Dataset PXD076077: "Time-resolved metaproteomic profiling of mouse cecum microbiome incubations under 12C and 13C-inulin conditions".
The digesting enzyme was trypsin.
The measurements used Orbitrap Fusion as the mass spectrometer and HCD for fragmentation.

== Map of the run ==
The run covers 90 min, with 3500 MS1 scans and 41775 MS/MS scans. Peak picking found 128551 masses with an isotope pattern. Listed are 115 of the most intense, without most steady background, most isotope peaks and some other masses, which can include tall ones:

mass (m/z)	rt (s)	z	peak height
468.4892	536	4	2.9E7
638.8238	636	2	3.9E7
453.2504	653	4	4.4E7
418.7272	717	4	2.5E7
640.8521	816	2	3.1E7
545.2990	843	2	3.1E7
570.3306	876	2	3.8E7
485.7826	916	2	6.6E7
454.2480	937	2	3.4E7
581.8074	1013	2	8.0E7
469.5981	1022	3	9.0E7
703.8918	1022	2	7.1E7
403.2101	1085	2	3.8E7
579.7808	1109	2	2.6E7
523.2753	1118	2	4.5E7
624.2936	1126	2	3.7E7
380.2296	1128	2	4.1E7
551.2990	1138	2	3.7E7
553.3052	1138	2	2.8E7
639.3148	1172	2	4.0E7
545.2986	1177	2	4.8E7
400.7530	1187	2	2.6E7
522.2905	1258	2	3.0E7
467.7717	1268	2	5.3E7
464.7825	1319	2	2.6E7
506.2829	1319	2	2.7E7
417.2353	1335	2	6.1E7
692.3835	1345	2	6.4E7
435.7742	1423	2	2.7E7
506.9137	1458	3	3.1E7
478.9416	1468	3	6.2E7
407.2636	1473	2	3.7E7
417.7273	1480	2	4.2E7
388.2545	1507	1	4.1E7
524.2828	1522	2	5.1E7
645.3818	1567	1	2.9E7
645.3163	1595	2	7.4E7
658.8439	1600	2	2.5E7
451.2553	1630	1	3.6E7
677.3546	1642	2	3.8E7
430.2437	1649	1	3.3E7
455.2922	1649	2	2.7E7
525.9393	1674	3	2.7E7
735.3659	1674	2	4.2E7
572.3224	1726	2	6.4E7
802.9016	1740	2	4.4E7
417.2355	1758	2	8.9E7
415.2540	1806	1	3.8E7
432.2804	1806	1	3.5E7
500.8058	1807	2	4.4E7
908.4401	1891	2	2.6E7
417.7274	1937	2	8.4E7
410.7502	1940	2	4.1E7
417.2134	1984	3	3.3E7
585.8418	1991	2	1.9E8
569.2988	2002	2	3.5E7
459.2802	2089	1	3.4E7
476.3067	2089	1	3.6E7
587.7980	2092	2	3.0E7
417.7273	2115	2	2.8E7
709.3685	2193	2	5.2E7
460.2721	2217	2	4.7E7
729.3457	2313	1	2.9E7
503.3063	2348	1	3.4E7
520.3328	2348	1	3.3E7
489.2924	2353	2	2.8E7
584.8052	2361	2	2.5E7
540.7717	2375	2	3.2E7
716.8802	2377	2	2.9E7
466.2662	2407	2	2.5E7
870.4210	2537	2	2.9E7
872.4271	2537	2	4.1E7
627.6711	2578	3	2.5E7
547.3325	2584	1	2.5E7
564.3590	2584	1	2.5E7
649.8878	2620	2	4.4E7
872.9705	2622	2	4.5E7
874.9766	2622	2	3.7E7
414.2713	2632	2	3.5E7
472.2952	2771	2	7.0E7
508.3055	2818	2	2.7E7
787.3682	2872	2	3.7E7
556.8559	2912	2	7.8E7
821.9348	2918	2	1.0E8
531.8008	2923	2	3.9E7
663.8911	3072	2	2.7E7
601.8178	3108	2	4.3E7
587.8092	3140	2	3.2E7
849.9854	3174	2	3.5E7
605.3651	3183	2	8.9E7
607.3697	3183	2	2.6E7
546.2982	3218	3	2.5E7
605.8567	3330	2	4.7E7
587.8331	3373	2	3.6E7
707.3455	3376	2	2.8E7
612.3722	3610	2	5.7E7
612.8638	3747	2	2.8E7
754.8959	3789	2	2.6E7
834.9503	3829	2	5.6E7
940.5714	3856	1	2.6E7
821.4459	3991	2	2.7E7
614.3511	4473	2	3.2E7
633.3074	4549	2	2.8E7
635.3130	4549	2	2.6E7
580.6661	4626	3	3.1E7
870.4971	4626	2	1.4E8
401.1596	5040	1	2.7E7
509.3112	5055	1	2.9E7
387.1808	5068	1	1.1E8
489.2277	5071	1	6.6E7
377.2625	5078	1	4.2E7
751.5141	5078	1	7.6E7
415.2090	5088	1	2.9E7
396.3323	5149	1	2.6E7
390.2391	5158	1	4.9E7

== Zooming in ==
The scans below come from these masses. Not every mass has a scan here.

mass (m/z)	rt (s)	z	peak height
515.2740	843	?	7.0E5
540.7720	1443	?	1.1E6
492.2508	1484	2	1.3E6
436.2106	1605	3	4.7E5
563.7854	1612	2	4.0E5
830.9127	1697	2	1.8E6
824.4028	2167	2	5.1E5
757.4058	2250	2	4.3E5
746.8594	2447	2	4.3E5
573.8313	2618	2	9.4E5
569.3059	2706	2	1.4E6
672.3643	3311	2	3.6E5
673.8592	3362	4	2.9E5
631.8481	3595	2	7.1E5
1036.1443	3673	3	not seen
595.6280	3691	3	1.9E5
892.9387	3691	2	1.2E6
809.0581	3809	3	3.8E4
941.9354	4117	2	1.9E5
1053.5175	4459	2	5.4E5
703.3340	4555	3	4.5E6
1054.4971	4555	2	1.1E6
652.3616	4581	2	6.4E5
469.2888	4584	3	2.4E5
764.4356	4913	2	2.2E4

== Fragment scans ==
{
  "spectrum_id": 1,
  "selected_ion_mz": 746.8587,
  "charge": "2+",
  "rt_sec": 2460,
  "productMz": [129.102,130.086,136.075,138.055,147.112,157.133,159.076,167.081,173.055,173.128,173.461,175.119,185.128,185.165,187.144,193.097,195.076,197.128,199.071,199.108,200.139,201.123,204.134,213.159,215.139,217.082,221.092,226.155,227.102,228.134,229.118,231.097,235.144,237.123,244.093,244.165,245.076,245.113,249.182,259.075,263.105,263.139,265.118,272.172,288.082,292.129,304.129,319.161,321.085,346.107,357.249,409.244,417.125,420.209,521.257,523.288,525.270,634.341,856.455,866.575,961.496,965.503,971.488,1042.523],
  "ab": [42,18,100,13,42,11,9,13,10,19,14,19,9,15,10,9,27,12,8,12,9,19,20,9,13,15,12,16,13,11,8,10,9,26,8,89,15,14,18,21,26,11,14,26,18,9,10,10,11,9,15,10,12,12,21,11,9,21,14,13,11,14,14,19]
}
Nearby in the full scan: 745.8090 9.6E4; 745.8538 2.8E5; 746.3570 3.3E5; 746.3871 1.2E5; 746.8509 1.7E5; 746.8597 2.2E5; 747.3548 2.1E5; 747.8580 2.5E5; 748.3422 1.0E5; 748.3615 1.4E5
Peaks accounted for: y1-H2O (129.10) | y1-NH3 (130.09) | y1 (147.11) | b2 (173.06) | y2 (204.13) | b3 (288.08) | y3 (319.16) | b4 (417.13) | y4 (420.21) | y5 (521.26) | y6 (634.34) | y9 (961.50)
Leading candidate: DGDELNNVLTTDGK with an M+2 precursor
Conf.: near certain

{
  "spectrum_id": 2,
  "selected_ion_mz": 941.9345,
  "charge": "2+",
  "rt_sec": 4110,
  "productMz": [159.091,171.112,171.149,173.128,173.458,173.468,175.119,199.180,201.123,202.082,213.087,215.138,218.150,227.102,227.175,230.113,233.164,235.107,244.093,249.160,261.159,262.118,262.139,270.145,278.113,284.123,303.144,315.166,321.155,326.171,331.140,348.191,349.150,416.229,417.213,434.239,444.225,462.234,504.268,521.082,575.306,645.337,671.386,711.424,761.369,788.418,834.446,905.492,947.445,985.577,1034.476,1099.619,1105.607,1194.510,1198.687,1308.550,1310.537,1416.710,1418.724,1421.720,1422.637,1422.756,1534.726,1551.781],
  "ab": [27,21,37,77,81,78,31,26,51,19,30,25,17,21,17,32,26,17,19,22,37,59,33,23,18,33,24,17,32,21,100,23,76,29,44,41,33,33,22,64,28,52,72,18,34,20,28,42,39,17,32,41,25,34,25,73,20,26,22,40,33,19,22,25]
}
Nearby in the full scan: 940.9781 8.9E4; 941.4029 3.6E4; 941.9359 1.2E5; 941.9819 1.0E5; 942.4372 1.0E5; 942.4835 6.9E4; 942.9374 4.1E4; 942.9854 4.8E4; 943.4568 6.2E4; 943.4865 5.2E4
Peaks accounted for: imm W (159.09) | b3 (202.08) | y2 (262.14) | a4 (321.16) | b4-H2O (331.14) | int(SFL) (348.19) | b4 (349.15) | a5 (434.24) | b5-H2O (444.23) | b5 (462.23) | y4 (504.27) | y5 (575.31) | y7 (761.37) | y8 (947.45) | y9 (1034.48) | y10 (1194.51) | y13 (1534.73)
Leading candidate: GGSFLLNC[Carbamidomethyl]SWDAAELDK
Conf.: near certain

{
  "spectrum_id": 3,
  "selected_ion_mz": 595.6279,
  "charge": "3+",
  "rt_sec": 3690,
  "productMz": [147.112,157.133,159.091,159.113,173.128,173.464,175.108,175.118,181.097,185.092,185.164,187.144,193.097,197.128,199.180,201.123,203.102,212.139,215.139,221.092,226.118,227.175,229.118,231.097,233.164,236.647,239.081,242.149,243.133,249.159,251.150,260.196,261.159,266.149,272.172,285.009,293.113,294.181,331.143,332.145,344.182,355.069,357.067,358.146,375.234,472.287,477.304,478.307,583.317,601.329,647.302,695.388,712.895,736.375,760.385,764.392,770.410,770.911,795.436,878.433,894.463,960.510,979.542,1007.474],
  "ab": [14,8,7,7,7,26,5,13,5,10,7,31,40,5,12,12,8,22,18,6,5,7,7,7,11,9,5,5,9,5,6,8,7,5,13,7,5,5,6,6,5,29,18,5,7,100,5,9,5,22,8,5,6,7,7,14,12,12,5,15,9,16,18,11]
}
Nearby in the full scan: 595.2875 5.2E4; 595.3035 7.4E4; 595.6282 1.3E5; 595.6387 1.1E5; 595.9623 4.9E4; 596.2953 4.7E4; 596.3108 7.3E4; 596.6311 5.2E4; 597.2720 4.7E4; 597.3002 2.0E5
Peaks accounted for: y1 (175.12) | a2 (193.10) | b2 (221.09) | y4 2+ (236.65) | int(TTE) (332.15) | int(TEL) (344.18) | y3 (375.23) | y4 (472.29) | y5-H2O (583.32) | y5 (601.33) | b6-H2O (647.30) | b7-H2O (760.39) | y6 (764.39) | y7 (878.43) | y8 (1007.47)
Leading candidate: GYTTELLENYEPSLR
Conf.: near certain

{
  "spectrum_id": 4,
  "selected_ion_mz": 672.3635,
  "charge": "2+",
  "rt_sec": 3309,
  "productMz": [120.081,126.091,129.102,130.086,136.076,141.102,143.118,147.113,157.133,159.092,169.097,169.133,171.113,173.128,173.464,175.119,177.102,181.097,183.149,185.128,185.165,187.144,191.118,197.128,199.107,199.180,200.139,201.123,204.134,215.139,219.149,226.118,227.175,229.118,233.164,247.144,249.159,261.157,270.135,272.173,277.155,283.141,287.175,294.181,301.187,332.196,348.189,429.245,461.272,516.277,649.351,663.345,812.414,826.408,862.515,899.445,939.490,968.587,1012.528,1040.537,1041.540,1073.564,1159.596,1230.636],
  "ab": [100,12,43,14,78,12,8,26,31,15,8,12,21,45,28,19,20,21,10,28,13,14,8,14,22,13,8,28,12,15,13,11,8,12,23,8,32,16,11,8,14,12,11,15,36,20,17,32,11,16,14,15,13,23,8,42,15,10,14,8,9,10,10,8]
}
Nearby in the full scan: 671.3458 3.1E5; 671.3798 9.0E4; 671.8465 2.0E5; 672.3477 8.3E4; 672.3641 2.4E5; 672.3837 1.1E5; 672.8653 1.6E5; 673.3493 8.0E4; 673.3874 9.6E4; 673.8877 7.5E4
Peaks accounted for: imm F (120.08) | y1-H2O (129.10) | y1-NH3 (130.09) | imm Y (136.08) | y1 (147.11) | a2 (157.13) | b2 (185.13) | y2 (204.13) | b3 (332.20) | y4 (348.19) | y5 (461.27) | y7 (649.35) | y8 (812.41) | y9 (899.45) | y10 (1012.53) | y11 (1159.60) | y12 (1230.64)
Leading candidate: IAFLSYSTLGSGK
Conf.: near certain
Further peaks fit a co-eluting peptide: GFPTIYFSPANK (2+, m/z 671.35): y2 (261.16) | y4 (429.25) | b5 (516.28) | y6 (663.35) | b7 (826.41) | y8 (939.49) | y9 (1040.54)

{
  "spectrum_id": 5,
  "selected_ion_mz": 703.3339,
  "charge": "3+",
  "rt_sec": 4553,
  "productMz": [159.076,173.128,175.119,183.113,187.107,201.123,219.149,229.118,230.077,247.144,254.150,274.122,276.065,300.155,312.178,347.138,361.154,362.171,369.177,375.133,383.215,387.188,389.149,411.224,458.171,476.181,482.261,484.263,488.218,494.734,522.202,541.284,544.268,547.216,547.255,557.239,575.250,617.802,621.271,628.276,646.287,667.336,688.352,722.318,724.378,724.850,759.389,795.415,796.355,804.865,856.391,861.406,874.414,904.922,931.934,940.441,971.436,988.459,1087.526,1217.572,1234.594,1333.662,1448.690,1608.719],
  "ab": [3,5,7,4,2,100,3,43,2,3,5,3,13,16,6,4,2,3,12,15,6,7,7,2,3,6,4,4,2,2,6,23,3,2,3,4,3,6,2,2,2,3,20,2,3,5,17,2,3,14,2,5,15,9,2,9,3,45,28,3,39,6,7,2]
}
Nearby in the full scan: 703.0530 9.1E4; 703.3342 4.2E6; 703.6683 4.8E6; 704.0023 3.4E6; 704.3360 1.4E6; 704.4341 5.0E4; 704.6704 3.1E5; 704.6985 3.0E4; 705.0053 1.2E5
Peaks accounted for: int(AS) (159.08) | y1 (175.12) | a2 (201.12) | int(VF-CO) (219.15) | b2 (229.12) | int(ND) (230.08) | int(VF) (247.14) | int(LC[Carbamidomethyl]) (274.12) | int(C[Carbamidomethyl]D) (276.07) | b3 (300.16) | y2 (312.18) | int(SLC[Carbamidomethyl]) (361.15) | int(DVF) (362.17) | b4-H2O (369.18) | int(C[Carbamidomethyl]DV) (375.13) | y3 (383.22) | b4 (387.19) | int(LC[Carbamidomethyl]D) (389.15) | int(SLC[Carbamidomethyl]D) (476.18) | b5-H2O (482.26) | y4 (484.26) | int(LC[Carbamidomethyl]DV) (488.22) | y9 2+ (494.73) | int(C[Carbamidomethyl]DVF) (522.20) | y5 (541.28) | y10 2+ (544.27) | y11 2+ (617.80) | y12 2+ (667.34) | y6 (688.35) | y13 2+ (724.85) | y7 (759.39) | y14-NH3 2+ (796.36) | y14 2+ (804.87) | b8-H2O (856.39) | y15 2+ (861.41) | y16 2+ (904.92) | y17-NH3 2+ (931.93) | y17 2+ (940.44) | y9-NH3 (971.44) | y9 (988.46) | y10 (1087.53) | y12 (1333.66) | y13 (1448.69) | y14 (1608.72)
Leading candidate: DLASLC[Carbamidomethyl]DVFVNDAFGTAHR
Conf.: near certain

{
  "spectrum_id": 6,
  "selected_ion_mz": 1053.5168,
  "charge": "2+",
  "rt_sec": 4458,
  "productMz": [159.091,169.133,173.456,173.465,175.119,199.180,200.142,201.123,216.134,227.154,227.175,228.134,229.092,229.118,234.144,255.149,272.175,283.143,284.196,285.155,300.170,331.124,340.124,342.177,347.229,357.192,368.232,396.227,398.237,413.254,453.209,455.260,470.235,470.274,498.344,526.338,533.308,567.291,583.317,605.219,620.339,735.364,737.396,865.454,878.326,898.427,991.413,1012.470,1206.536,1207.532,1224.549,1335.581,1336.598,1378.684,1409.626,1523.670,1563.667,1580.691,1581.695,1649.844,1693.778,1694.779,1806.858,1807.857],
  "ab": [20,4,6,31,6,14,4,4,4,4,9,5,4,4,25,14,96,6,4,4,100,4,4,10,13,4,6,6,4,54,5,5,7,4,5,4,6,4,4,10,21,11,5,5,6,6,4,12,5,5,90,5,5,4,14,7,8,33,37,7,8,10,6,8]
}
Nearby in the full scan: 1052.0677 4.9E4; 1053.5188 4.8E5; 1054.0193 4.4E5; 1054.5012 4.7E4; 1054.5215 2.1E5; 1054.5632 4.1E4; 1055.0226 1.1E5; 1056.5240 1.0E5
Peaks accounted for: none made
Leading candidate: unknown

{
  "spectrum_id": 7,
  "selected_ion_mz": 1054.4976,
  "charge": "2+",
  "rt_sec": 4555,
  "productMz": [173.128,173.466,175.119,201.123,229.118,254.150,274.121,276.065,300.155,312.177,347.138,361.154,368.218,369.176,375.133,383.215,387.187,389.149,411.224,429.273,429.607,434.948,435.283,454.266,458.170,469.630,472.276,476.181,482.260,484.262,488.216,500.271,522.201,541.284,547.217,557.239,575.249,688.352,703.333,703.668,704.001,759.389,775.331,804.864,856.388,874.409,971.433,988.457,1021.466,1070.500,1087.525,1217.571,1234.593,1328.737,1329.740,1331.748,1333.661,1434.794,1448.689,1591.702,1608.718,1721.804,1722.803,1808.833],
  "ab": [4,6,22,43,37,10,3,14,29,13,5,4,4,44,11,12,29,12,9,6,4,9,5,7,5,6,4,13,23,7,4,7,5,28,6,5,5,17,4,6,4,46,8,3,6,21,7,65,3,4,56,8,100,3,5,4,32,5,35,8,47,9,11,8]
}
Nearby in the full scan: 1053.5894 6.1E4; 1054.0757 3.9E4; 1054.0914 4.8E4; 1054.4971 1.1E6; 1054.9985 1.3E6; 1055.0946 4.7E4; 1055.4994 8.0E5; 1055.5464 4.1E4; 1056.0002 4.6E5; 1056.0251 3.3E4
The same neutral mass as scan 5, in a different charge state and at about the same time. The peaks in common include scan 5's y6, y7, y9, y10, y12, y13, y14 and y14 2+.
Peaks accounted for: y1 (175.12) | a2 (201.12) | b2 (229.12) | int(LC[Carbamidomethyl]) (274.12) | int(C[Carbamidomethyl]D) (276.07) | b3 (300.16) | y2 (312.18) | int(SLC[Carbamidomethyl]) (361.15) | b4-H2O (369.18) | int(C[Carbamidomethyl]DV) (375.13) | y3 (383.22) | b4 (387.19) | int(LC[Carbamidomethyl]D) (389.15) | a5 (472.28) | int(SLC[Carbamidomethyl]D) (476.18) | b5-H2O (482.26) | y4 (484.26) | int(LC[Carbamidomethyl]DV) (488.22) | b5 (500.27) | int(C[Carbamidomethyl]DVF) (522.20) | y5 (541.28) | y6 (688.35) | y7 (759.39) | b7 (775.33) | y14 2+ (804.86) | b8-H2O (856.39) | y9-NH3 (971.43) | y9 (988.46) | b9 (1021.47) | y10-NH3 (1070.50) | y10 (1087.53) | y12 (1333.66) | y13 (1448.69) | y14-NH3 (1591.70) | y14 (1608.72) | y15 (1721.80) | y15 13C (1722.80) | y16 (1808.83)
Leading candidate: DLASLC[Carbamidomethyl]DVFVNDAFGTAHR
Conf.: near certain

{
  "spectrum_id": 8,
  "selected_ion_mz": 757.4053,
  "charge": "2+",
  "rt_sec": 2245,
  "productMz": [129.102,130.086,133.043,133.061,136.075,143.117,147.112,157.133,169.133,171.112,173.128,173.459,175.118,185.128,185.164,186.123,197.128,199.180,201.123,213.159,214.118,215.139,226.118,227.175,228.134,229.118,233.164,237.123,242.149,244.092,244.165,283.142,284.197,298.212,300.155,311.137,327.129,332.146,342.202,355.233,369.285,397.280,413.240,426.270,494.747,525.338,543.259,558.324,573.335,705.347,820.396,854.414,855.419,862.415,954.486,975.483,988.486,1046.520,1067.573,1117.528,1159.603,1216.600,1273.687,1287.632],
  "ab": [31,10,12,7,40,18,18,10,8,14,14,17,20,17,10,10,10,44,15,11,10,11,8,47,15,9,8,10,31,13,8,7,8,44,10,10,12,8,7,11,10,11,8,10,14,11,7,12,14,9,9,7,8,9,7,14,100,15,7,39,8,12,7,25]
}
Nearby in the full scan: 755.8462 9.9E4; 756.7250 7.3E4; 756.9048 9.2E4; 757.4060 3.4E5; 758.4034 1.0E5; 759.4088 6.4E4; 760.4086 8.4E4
Peaks accounted for: imm C(cam) (133.04) | y1 (175.12) | a2 (199.18) | b2 (227.18) | int(IAV) (284.20) | b3 (298.21) | int(AVE) (300.16) | a4 (369.29) | b4 (397.28) | int(IAVE) (413.24) | y9 2+ (494.75) | y5 (573.34) | y7 (820.40) | y9 (988.49) | y10 (1117.53) | y11 (1216.60) | y12 (1287.63)
Leading candidate: IIAVEPASC[Carbamidomethyl]PSLTR
Conf.: near certain

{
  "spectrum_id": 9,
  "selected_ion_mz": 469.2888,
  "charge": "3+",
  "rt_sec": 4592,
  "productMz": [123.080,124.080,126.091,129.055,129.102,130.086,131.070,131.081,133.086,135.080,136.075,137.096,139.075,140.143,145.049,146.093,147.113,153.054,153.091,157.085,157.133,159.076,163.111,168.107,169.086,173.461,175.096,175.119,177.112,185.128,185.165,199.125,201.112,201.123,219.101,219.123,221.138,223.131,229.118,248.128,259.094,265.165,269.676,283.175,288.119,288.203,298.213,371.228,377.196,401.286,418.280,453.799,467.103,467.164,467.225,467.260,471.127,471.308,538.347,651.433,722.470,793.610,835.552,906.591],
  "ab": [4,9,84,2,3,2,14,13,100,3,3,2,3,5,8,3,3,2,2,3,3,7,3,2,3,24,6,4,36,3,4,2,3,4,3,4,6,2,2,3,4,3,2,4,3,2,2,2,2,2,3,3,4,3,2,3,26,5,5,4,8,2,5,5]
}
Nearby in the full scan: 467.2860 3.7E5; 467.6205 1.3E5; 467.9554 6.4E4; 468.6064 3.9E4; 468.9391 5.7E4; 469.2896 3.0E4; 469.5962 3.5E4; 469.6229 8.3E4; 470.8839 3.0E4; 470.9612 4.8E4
Peaks accounted for: a2 (131.08) | b2 (159.08) | y1 (175.12) | y4 2+ (269.68) | b3 (288.12) | y2 (288.20) | y3 (401.29) | y7 2+ (418.28) | y8 2+ (453.80) | y4 (538.35) | y5 (651.43) | y6 (722.47) | y7 (835.55) | y8 (906.59)
Leading candidate: SAEVLALALHLLR
Conf.: very likely

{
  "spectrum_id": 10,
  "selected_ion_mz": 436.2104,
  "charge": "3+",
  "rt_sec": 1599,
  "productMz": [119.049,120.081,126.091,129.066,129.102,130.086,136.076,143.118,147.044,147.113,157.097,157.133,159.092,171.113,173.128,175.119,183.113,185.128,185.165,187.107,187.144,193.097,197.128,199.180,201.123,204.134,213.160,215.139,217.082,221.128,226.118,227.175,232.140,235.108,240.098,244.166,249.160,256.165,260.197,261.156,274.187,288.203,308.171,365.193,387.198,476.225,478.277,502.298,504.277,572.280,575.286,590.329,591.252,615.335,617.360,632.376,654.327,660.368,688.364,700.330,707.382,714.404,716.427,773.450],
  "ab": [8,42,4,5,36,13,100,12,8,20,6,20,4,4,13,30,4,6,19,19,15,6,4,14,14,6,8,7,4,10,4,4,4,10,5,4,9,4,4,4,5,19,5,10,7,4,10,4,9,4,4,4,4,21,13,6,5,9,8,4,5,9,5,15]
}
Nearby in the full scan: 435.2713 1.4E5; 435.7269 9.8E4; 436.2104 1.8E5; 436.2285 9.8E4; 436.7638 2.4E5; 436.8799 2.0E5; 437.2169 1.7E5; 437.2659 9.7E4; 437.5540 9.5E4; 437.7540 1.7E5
Peaks accounted for: imm Y (136.08) | imm W (159.09) | y1 (175.12) | a2 (193.10) | y4 2+ (308.17) | y2 (365.19) | y3 (478.28) | y9 2+ (572.28) | y4 (615.34) | y5 (714.40)
Leading candidate: YGDEQVHIW[Trp->Kynurenin]R
Conf.: very likely

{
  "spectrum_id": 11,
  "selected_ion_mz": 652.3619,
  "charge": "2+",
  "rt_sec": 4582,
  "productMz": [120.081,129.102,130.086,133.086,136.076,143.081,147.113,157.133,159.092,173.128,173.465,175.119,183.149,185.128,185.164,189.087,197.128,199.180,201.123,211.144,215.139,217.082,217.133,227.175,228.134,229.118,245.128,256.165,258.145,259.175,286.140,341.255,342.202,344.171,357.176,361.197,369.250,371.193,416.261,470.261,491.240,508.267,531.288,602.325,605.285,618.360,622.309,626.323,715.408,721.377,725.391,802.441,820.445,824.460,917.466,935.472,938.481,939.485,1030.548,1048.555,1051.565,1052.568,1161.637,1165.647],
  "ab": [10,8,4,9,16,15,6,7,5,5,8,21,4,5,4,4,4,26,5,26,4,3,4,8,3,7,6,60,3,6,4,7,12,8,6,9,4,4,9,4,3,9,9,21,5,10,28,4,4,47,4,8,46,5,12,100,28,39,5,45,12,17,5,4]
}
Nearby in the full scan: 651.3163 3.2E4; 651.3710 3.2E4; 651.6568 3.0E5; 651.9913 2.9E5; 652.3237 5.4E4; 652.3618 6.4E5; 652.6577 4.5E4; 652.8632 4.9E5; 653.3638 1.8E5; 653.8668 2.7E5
Peaks accounted for: imm F (120.08) | b2 (143.08) | int(AL-CO) (157.13) | imm W (159.09) | y1 (175.12) | int(AL) (185.13) | int(LI-CO) (199.18) | int(ID-CO) (201.12) | int(LI) (227.18) | int(ID) (229.12) | b3 (256.17) | a4 (341.26) | int(LID) (342.20) | y2-NH3 (344.17) | y2 (361.20) | b4 (369.25) | y3-NH3 (491.24) | y3 (508.27) | y4-NH3 (605.29) | y4 (622.31) | y5 (721.38) | y6 (820.45) | y7-H2O (917.47) | y7 (935.47) | y8-H2O (1030.55) | y8 (1048.56) | y9 (1161.64)
Leading candidate: AALIDVVNFWR
Conf.: near certain

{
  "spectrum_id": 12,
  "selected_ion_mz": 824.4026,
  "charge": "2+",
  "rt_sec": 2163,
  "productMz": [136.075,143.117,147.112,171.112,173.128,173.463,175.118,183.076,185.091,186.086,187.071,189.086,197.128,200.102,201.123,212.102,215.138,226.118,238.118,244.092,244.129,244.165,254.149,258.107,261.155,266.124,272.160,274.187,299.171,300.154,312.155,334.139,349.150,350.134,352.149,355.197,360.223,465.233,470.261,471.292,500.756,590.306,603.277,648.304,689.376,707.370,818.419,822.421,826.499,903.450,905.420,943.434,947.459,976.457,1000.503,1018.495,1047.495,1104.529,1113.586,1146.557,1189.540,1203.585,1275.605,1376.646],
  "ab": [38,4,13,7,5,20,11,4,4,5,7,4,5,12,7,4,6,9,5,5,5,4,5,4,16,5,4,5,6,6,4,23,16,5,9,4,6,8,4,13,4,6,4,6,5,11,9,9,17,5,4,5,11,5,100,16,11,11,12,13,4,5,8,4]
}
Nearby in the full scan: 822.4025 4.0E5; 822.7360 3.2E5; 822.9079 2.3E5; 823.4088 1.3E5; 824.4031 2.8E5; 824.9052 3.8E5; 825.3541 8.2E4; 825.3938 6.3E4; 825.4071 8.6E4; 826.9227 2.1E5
Peaks accounted for: imm Y (136.08) | y1 (175.12) | b2 (187.07) | y2 (274.19) | int(GQL) (299.17) | int(YGQ) (349.15) | b3 (350.13) | int(PGTV) (355.20) | y9 2+ (500.76) | y8 (903.45) | y9 (1000.50) | y10 (1113.59)
Leading candidate: GEYGQLPGTVNEEVR
Conf.: near certain

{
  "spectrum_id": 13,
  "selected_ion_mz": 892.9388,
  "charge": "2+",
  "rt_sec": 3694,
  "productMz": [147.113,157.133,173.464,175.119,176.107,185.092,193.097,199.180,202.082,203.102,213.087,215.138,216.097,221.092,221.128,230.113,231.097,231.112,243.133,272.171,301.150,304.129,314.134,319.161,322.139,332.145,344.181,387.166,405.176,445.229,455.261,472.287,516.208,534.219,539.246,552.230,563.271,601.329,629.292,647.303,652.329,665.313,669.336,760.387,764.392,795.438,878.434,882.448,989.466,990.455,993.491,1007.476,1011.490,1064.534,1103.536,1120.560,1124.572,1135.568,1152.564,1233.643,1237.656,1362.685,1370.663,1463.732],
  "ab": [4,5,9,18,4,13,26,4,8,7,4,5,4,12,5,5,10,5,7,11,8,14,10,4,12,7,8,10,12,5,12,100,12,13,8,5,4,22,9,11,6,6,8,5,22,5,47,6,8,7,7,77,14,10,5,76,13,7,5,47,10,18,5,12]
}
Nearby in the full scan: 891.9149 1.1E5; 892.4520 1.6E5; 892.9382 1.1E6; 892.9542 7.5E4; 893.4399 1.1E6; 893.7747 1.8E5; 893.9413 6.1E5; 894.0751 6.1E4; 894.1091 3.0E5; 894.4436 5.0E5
The same neutral mass as scan 3, at another charge and at about the same time. Shared peaks include scan 3's b2, y1, y4, y5, y6, y7 and y8.
Peaks accounted for: y1 (175.12) | int(PS) (185.09) | a2 (193.10) | int(TT) (203.10) | int(TE-H2O) (213.09) | int(EL-CO) (215.14) | b2 (221.09) | int(TE) (231.10) | int(EL) (243.13) | b3-H2O (304.13) | int(EPS) (314.13) | b3 (322.14) | int(TTE) (332.15) | int(TEL) (344.18) | b4-H2O (405.18) | int(TTEL) (445.23) | y4-NH3 (455.26) | y4 (472.29) | b5-H2O (534.22) | b5 (552.23) | y5 (601.33) | b6-H2O (647.30) | b6 (665.31) | b7-H2O (760.39) | y6 (764.39) | y7 (878.43) | y8-H2O (989.47) | y8-NH3 (990.46) | y8 (1007.48) | y9-NH3 (1103.54) | y9 (1120.56) | y10 (1233.64) | y11 (1362.69) | y12 (1463.73)
Leading candidate: GYTTELLENYEPSLR
Conf.: near certain

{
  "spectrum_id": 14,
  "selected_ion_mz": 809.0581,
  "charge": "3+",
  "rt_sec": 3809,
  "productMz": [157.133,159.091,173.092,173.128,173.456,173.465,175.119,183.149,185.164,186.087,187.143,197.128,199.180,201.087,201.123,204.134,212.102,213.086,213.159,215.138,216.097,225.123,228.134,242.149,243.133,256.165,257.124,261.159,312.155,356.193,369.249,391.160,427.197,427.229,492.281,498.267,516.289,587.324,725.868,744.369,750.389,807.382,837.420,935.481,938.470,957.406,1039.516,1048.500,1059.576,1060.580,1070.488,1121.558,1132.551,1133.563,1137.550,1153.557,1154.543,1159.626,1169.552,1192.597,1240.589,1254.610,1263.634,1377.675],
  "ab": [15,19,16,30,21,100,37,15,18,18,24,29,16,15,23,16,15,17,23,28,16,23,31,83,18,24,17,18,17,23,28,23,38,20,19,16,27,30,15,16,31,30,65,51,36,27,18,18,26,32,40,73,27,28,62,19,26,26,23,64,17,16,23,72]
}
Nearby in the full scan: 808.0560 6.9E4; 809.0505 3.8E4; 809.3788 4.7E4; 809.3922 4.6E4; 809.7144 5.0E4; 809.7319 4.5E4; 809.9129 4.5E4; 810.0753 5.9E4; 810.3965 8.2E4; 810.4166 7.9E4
Peaks accounted for: y1 (175.12) | y4 (516.29) | y5 (587.32) | y6 (750.39) | y7 (837.42) | y8 (938.47) | y9 (1039.52) | y10 (1153.56) | y11 (1254.61)
Leading candidate: AGYDTTVM[Oxidation]TVITNTTSYANVQR with an M+3 precursor
Conf.: very likely

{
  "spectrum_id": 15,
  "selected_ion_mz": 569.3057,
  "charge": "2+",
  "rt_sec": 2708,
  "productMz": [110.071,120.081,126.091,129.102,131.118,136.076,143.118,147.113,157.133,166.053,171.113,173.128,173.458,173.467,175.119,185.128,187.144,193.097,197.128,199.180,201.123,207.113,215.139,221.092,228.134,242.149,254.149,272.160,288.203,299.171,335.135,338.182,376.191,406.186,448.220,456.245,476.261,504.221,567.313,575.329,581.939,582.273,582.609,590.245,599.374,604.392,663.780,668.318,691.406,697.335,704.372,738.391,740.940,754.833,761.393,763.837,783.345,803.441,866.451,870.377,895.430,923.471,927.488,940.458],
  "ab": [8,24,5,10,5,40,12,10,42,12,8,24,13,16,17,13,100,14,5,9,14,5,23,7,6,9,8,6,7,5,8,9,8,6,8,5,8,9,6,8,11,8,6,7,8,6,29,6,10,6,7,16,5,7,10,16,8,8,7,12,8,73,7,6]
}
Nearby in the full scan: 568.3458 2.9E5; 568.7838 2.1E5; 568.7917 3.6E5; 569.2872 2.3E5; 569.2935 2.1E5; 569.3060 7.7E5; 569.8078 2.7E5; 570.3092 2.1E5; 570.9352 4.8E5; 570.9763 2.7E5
Peaks accounted for: imm Y (136.08) | y1 (175.12) | a2 (187.14) | b2-H2O (197.13) | b2 (215.14) | b3-H2O (254.15) | b3 (272.16) | y2 (288.20) | int(IGQ) (299.17) | y4 (575.33) | y5 (738.39) | y6 (866.45) | y7 (923.47)
Leading candidate: TIGQYTWLR
Conf.: near certain

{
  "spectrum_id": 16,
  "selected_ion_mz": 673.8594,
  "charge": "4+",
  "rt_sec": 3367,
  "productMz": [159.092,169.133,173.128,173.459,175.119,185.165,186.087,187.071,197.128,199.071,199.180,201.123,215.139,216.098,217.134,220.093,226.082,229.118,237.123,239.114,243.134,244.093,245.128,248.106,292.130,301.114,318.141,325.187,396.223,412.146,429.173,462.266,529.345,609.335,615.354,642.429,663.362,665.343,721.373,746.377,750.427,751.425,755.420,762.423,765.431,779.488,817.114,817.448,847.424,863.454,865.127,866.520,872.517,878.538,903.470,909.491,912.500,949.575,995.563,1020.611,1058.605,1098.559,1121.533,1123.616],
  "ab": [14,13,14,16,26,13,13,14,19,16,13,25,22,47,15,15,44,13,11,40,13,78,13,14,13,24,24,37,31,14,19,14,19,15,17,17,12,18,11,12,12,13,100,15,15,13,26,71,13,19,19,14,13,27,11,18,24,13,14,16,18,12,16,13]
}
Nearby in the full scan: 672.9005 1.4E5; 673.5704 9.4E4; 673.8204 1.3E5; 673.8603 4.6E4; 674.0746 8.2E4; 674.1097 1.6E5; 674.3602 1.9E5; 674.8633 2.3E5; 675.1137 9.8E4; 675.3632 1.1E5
Peaks accounted for: y1 (175.12) | a2 (216.10) | b2-H2O (226.08) | b2 (244.09) | b3 (301.11) | b4-NH3 (412.15) | b4 (429.17) | y4 (529.35) | y5 (642.43) | y11 2+ (663.36) | y20 3+ (755.42) | y6 (779.49) | y22 3+ (817.11) | y22 3+ 13C (817.45) | y7 (866.52) | y8 (995.56) | y9 (1123.62)
Leading candidate: NEGQPAYRPIAVATTQESHLLQLR
Conf.: very likely

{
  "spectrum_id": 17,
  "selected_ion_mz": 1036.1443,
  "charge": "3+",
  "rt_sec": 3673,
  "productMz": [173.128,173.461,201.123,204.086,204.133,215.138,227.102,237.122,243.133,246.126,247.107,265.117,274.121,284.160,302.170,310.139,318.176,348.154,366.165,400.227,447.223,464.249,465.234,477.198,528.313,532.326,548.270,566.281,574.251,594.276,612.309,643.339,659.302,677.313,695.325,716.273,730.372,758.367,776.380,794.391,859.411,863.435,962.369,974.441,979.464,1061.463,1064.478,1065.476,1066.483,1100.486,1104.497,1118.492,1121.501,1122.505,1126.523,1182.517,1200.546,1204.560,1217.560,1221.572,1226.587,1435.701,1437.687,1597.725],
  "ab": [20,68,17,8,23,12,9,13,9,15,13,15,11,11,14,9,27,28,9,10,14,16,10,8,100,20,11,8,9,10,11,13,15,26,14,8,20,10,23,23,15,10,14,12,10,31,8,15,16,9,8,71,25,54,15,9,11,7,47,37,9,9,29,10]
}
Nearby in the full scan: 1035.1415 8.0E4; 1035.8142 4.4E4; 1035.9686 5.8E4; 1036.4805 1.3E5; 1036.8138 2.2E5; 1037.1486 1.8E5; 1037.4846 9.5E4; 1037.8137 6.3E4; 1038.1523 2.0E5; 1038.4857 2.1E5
Peaks accounted for: a2 (173.13) | b2 (201.12) | y2 (204.13) | int(TI) (215.14) | int(PE) (227.10) | int(TY-CO) (237.12) | int(TY-H2O) (247.11) | int(TY) (265.12) | b3-H2O (284.16) | b3 (302.17) | y3 (318.18) | int(TYT-H2O) (348.15) | int(TYT) (366.17) | b4-H2O (447.22) | b4 (465.23) | y5 (528.31) | b5-H2O (548.27) | b5 (566.28) | y6 (643.34) | b6-H2O (677.31) | b6 (695.33) | y7 (730.37) | b7-H2O (776.38) | b7 (794.39) | y8 (859.41) | y9 (974.44) | y10 (1061.46) | y11-H2O (1100.49) | y11 (1118.49) | b11 (1182.52) | y12 (1217.56)
Leading candidate: TVTYTEVGTDDPETYTIVGSDESDPLNGK with an M+3 precursor
Conf.: near certain

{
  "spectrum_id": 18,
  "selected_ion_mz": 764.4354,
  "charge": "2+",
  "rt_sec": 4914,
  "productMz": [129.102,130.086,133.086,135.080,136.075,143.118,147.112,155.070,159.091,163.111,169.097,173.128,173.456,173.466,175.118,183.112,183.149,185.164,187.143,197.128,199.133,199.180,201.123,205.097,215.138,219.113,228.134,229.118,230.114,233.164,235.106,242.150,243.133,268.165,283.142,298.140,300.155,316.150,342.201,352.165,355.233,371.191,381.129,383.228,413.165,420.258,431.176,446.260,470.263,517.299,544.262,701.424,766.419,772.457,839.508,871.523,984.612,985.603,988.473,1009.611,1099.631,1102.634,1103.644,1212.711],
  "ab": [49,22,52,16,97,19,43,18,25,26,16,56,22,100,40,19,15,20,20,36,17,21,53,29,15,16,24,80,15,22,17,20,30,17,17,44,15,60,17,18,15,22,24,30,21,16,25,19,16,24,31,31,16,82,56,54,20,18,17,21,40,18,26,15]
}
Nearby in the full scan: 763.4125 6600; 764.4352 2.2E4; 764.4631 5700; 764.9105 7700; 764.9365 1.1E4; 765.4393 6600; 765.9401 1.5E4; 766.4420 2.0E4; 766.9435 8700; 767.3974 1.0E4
Peaks accounted for: y1-H2O (129.10) | y1-NH3 (130.09) | y1 (147.11) | a2 (201.12) | b2 (229.12) | int(VAA) (242.15) | b3-H2O (298.14) | int(LAD) (300.16) | b3 (316.15) | int(IDL) (342.20) | int(LVAA) (355.23) | int(ALAD) (371.19) | int(DSID) (431.18) | y4 (446.26) | y5 (517.30) | b5 (544.26) | y7 (701.42) | y8 (772.46) | y9 (871.52) | y10 (984.61) | y11 (1099.63) | y12 (1212.71)
Leading candidate: LDSIDLVAALADALK
Conf.: toss-up
Competing matches: IDSIDLVAALADALK - toss-up
I/L variants: identical fragment masses.

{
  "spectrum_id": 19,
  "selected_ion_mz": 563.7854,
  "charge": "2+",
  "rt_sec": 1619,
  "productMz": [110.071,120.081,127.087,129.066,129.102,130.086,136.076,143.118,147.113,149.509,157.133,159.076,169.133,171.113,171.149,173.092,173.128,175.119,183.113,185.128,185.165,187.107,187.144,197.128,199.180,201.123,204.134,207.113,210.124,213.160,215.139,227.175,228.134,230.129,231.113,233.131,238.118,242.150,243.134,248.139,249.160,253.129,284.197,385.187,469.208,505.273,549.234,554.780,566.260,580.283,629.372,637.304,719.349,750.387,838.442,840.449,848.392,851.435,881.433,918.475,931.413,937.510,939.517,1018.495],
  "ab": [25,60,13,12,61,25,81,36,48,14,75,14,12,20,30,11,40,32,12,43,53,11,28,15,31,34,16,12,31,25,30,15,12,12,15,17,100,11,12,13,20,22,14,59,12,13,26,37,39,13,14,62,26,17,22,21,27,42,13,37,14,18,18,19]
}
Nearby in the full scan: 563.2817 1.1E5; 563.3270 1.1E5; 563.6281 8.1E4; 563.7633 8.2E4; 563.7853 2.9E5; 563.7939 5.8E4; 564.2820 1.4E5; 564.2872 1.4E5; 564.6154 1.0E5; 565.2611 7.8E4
Peaks accounted for: imm F (120.08) | imm Y (136.08) | y1 (175.12) | a2 (248.14) | parent-H2O 2+ (554.78) | y4 (580.28) | y5 (637.30) | y6 (750.39) | y7 (851.44)
Leading candidate: QFTIGYQNR
Conf.: near certain

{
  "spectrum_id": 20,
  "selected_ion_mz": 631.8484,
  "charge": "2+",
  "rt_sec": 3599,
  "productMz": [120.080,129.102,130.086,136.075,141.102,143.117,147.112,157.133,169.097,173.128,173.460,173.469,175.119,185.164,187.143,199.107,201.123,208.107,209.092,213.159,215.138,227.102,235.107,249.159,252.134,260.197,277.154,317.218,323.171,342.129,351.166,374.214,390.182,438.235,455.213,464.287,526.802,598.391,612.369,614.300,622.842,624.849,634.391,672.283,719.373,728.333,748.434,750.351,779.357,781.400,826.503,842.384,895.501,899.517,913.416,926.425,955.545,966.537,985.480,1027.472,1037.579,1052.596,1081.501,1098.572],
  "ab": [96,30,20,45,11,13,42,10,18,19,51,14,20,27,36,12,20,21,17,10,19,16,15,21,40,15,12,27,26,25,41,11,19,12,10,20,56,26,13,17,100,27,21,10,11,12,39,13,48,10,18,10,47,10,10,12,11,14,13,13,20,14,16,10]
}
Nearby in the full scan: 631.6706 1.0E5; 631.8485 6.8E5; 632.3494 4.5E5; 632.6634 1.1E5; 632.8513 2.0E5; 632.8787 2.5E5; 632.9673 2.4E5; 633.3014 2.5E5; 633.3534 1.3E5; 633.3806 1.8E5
Peaks accounted for: imm F (120.08) | y1-H2O (129.10) | y1-NH3 (130.09) | y1 (147.11) | b2-H2O (208.11) | b2-NH3 (209.09) | y2 (260.20) | y3 (317.22) | b4-NH3 (351.17) | y4 (464.29) | parent-H2O 2+ (622.84) | y6 (634.39) | y7 (748.43) | b8-H2O (781.40) | y8 (895.50) | y9 (966.54) | b10-H2O (985.48) | y10 (1037.58) | b11-H2O (1098.57)
Leading candidate: QPAAFNGIFGIK
Conf.: near certain

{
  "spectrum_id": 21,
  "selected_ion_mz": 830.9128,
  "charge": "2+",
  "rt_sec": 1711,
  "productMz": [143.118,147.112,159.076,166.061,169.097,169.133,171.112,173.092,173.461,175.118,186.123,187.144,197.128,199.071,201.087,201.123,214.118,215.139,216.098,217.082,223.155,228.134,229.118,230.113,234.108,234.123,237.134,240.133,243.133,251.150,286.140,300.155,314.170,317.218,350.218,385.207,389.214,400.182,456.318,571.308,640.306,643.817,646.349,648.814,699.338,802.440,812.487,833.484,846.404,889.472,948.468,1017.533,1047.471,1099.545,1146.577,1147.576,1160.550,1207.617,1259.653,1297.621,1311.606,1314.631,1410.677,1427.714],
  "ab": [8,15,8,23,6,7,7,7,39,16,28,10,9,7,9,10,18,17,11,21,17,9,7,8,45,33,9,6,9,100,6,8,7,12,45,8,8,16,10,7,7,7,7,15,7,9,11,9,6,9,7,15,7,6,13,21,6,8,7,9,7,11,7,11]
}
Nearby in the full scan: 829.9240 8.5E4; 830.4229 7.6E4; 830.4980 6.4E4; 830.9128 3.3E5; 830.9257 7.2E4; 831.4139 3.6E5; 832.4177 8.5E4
Peaks accounted for: none made
Leading candidate: no reliable match

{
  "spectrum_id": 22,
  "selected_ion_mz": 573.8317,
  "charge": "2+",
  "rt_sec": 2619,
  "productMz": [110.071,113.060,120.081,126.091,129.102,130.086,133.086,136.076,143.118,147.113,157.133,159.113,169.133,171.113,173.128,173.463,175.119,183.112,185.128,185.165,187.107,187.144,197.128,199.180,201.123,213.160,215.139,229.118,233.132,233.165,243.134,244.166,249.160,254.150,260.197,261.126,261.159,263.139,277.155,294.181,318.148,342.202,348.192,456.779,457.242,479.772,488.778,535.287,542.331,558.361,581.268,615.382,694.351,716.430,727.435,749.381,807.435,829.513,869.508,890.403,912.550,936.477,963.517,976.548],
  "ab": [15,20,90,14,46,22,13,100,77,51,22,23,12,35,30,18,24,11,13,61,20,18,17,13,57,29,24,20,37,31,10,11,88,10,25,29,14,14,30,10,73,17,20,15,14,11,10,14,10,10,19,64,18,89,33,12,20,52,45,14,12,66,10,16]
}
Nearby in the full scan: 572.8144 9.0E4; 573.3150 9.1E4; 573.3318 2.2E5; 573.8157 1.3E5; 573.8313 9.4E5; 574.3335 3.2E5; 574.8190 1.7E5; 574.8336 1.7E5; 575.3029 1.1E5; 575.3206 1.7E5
Peaks accounted for: y1-H2O (129.10) | y1-NH3 (130.09) | a2 (143.12) | y1 (147.11) | b2 (171.11) | b3-CH4SO (254.15) | y2 (260.20) | b3 (318.15) | y10-CH4SO 2+ (456.78) | y10-H2O 2+ (479.77) | y10 2+ (488.78) | y6 (558.36) | y7 (615.38) | y8 (716.43) | y9 (829.51) | y10-CH4SO (912.55) | y10 (976.55)
Leading candidate: GIM[Oxidation]LTGGGALLK
Conf.: near certain

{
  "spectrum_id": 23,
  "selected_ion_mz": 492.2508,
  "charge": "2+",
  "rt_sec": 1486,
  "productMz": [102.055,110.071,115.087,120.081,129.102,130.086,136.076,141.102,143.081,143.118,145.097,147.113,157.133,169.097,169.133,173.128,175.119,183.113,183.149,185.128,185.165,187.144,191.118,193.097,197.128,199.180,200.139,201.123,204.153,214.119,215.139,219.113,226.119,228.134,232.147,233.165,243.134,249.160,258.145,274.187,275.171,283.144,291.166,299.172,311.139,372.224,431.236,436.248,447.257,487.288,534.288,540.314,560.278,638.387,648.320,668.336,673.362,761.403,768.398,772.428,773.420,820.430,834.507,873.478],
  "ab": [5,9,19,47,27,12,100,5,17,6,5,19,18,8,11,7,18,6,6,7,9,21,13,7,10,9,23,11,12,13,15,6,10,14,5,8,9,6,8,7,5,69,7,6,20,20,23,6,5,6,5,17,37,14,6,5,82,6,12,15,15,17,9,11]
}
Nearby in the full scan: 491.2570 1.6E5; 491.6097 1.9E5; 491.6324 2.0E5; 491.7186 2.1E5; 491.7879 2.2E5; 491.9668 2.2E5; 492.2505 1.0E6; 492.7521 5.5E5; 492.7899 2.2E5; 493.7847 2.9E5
Peaks accounted for: none made
Leading candidate: unidentified

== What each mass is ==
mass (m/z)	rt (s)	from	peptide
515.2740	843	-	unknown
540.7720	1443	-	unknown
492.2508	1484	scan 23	unknown
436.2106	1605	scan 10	YGDEQVHIW[Trp->Kynurenin]R
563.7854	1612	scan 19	QFTIGYQNR
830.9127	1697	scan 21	unknown
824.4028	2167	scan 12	GEYGQLPGTVNEEVR
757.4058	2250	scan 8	IIAVEPASC[Carbamidomethyl]PSLTR
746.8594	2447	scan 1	DGDELNNVLTTDGK with an M+2 precursor
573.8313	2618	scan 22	GIM[Oxidation]LTGGGALLK
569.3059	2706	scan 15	TIGQYTWLR
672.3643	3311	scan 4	IAFLSYSTLGSGK
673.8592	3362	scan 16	NEGQPAYRPIAVATTQESHLLQLR
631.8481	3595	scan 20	QPAAFNGIFGIK
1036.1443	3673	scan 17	TVTYTEVGTDDPETYTIVGSDESDPLNGK with an M+3 precursor
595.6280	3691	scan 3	GYTTELLENYEPSLR
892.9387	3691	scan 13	GYTTELLENYEPSLR
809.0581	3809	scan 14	AGYDTTVM[Oxidation]TVITNTTSYANVQR with an M+3 precursor
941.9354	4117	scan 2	GGSFLLNC[Carbamidomethyl]SWDAAELDK
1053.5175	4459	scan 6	unknown
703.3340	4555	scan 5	DLASLC[Carbamidomethyl]DVFVNDAFGTAHR
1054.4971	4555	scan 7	DLASLC[Carbamidomethyl]DVFVNDAFGTAHR
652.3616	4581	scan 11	AALIDVVNFWR
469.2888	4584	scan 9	SAEVLALALHLLR
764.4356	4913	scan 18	LDSIDLVAALADALK (I or L uncertain)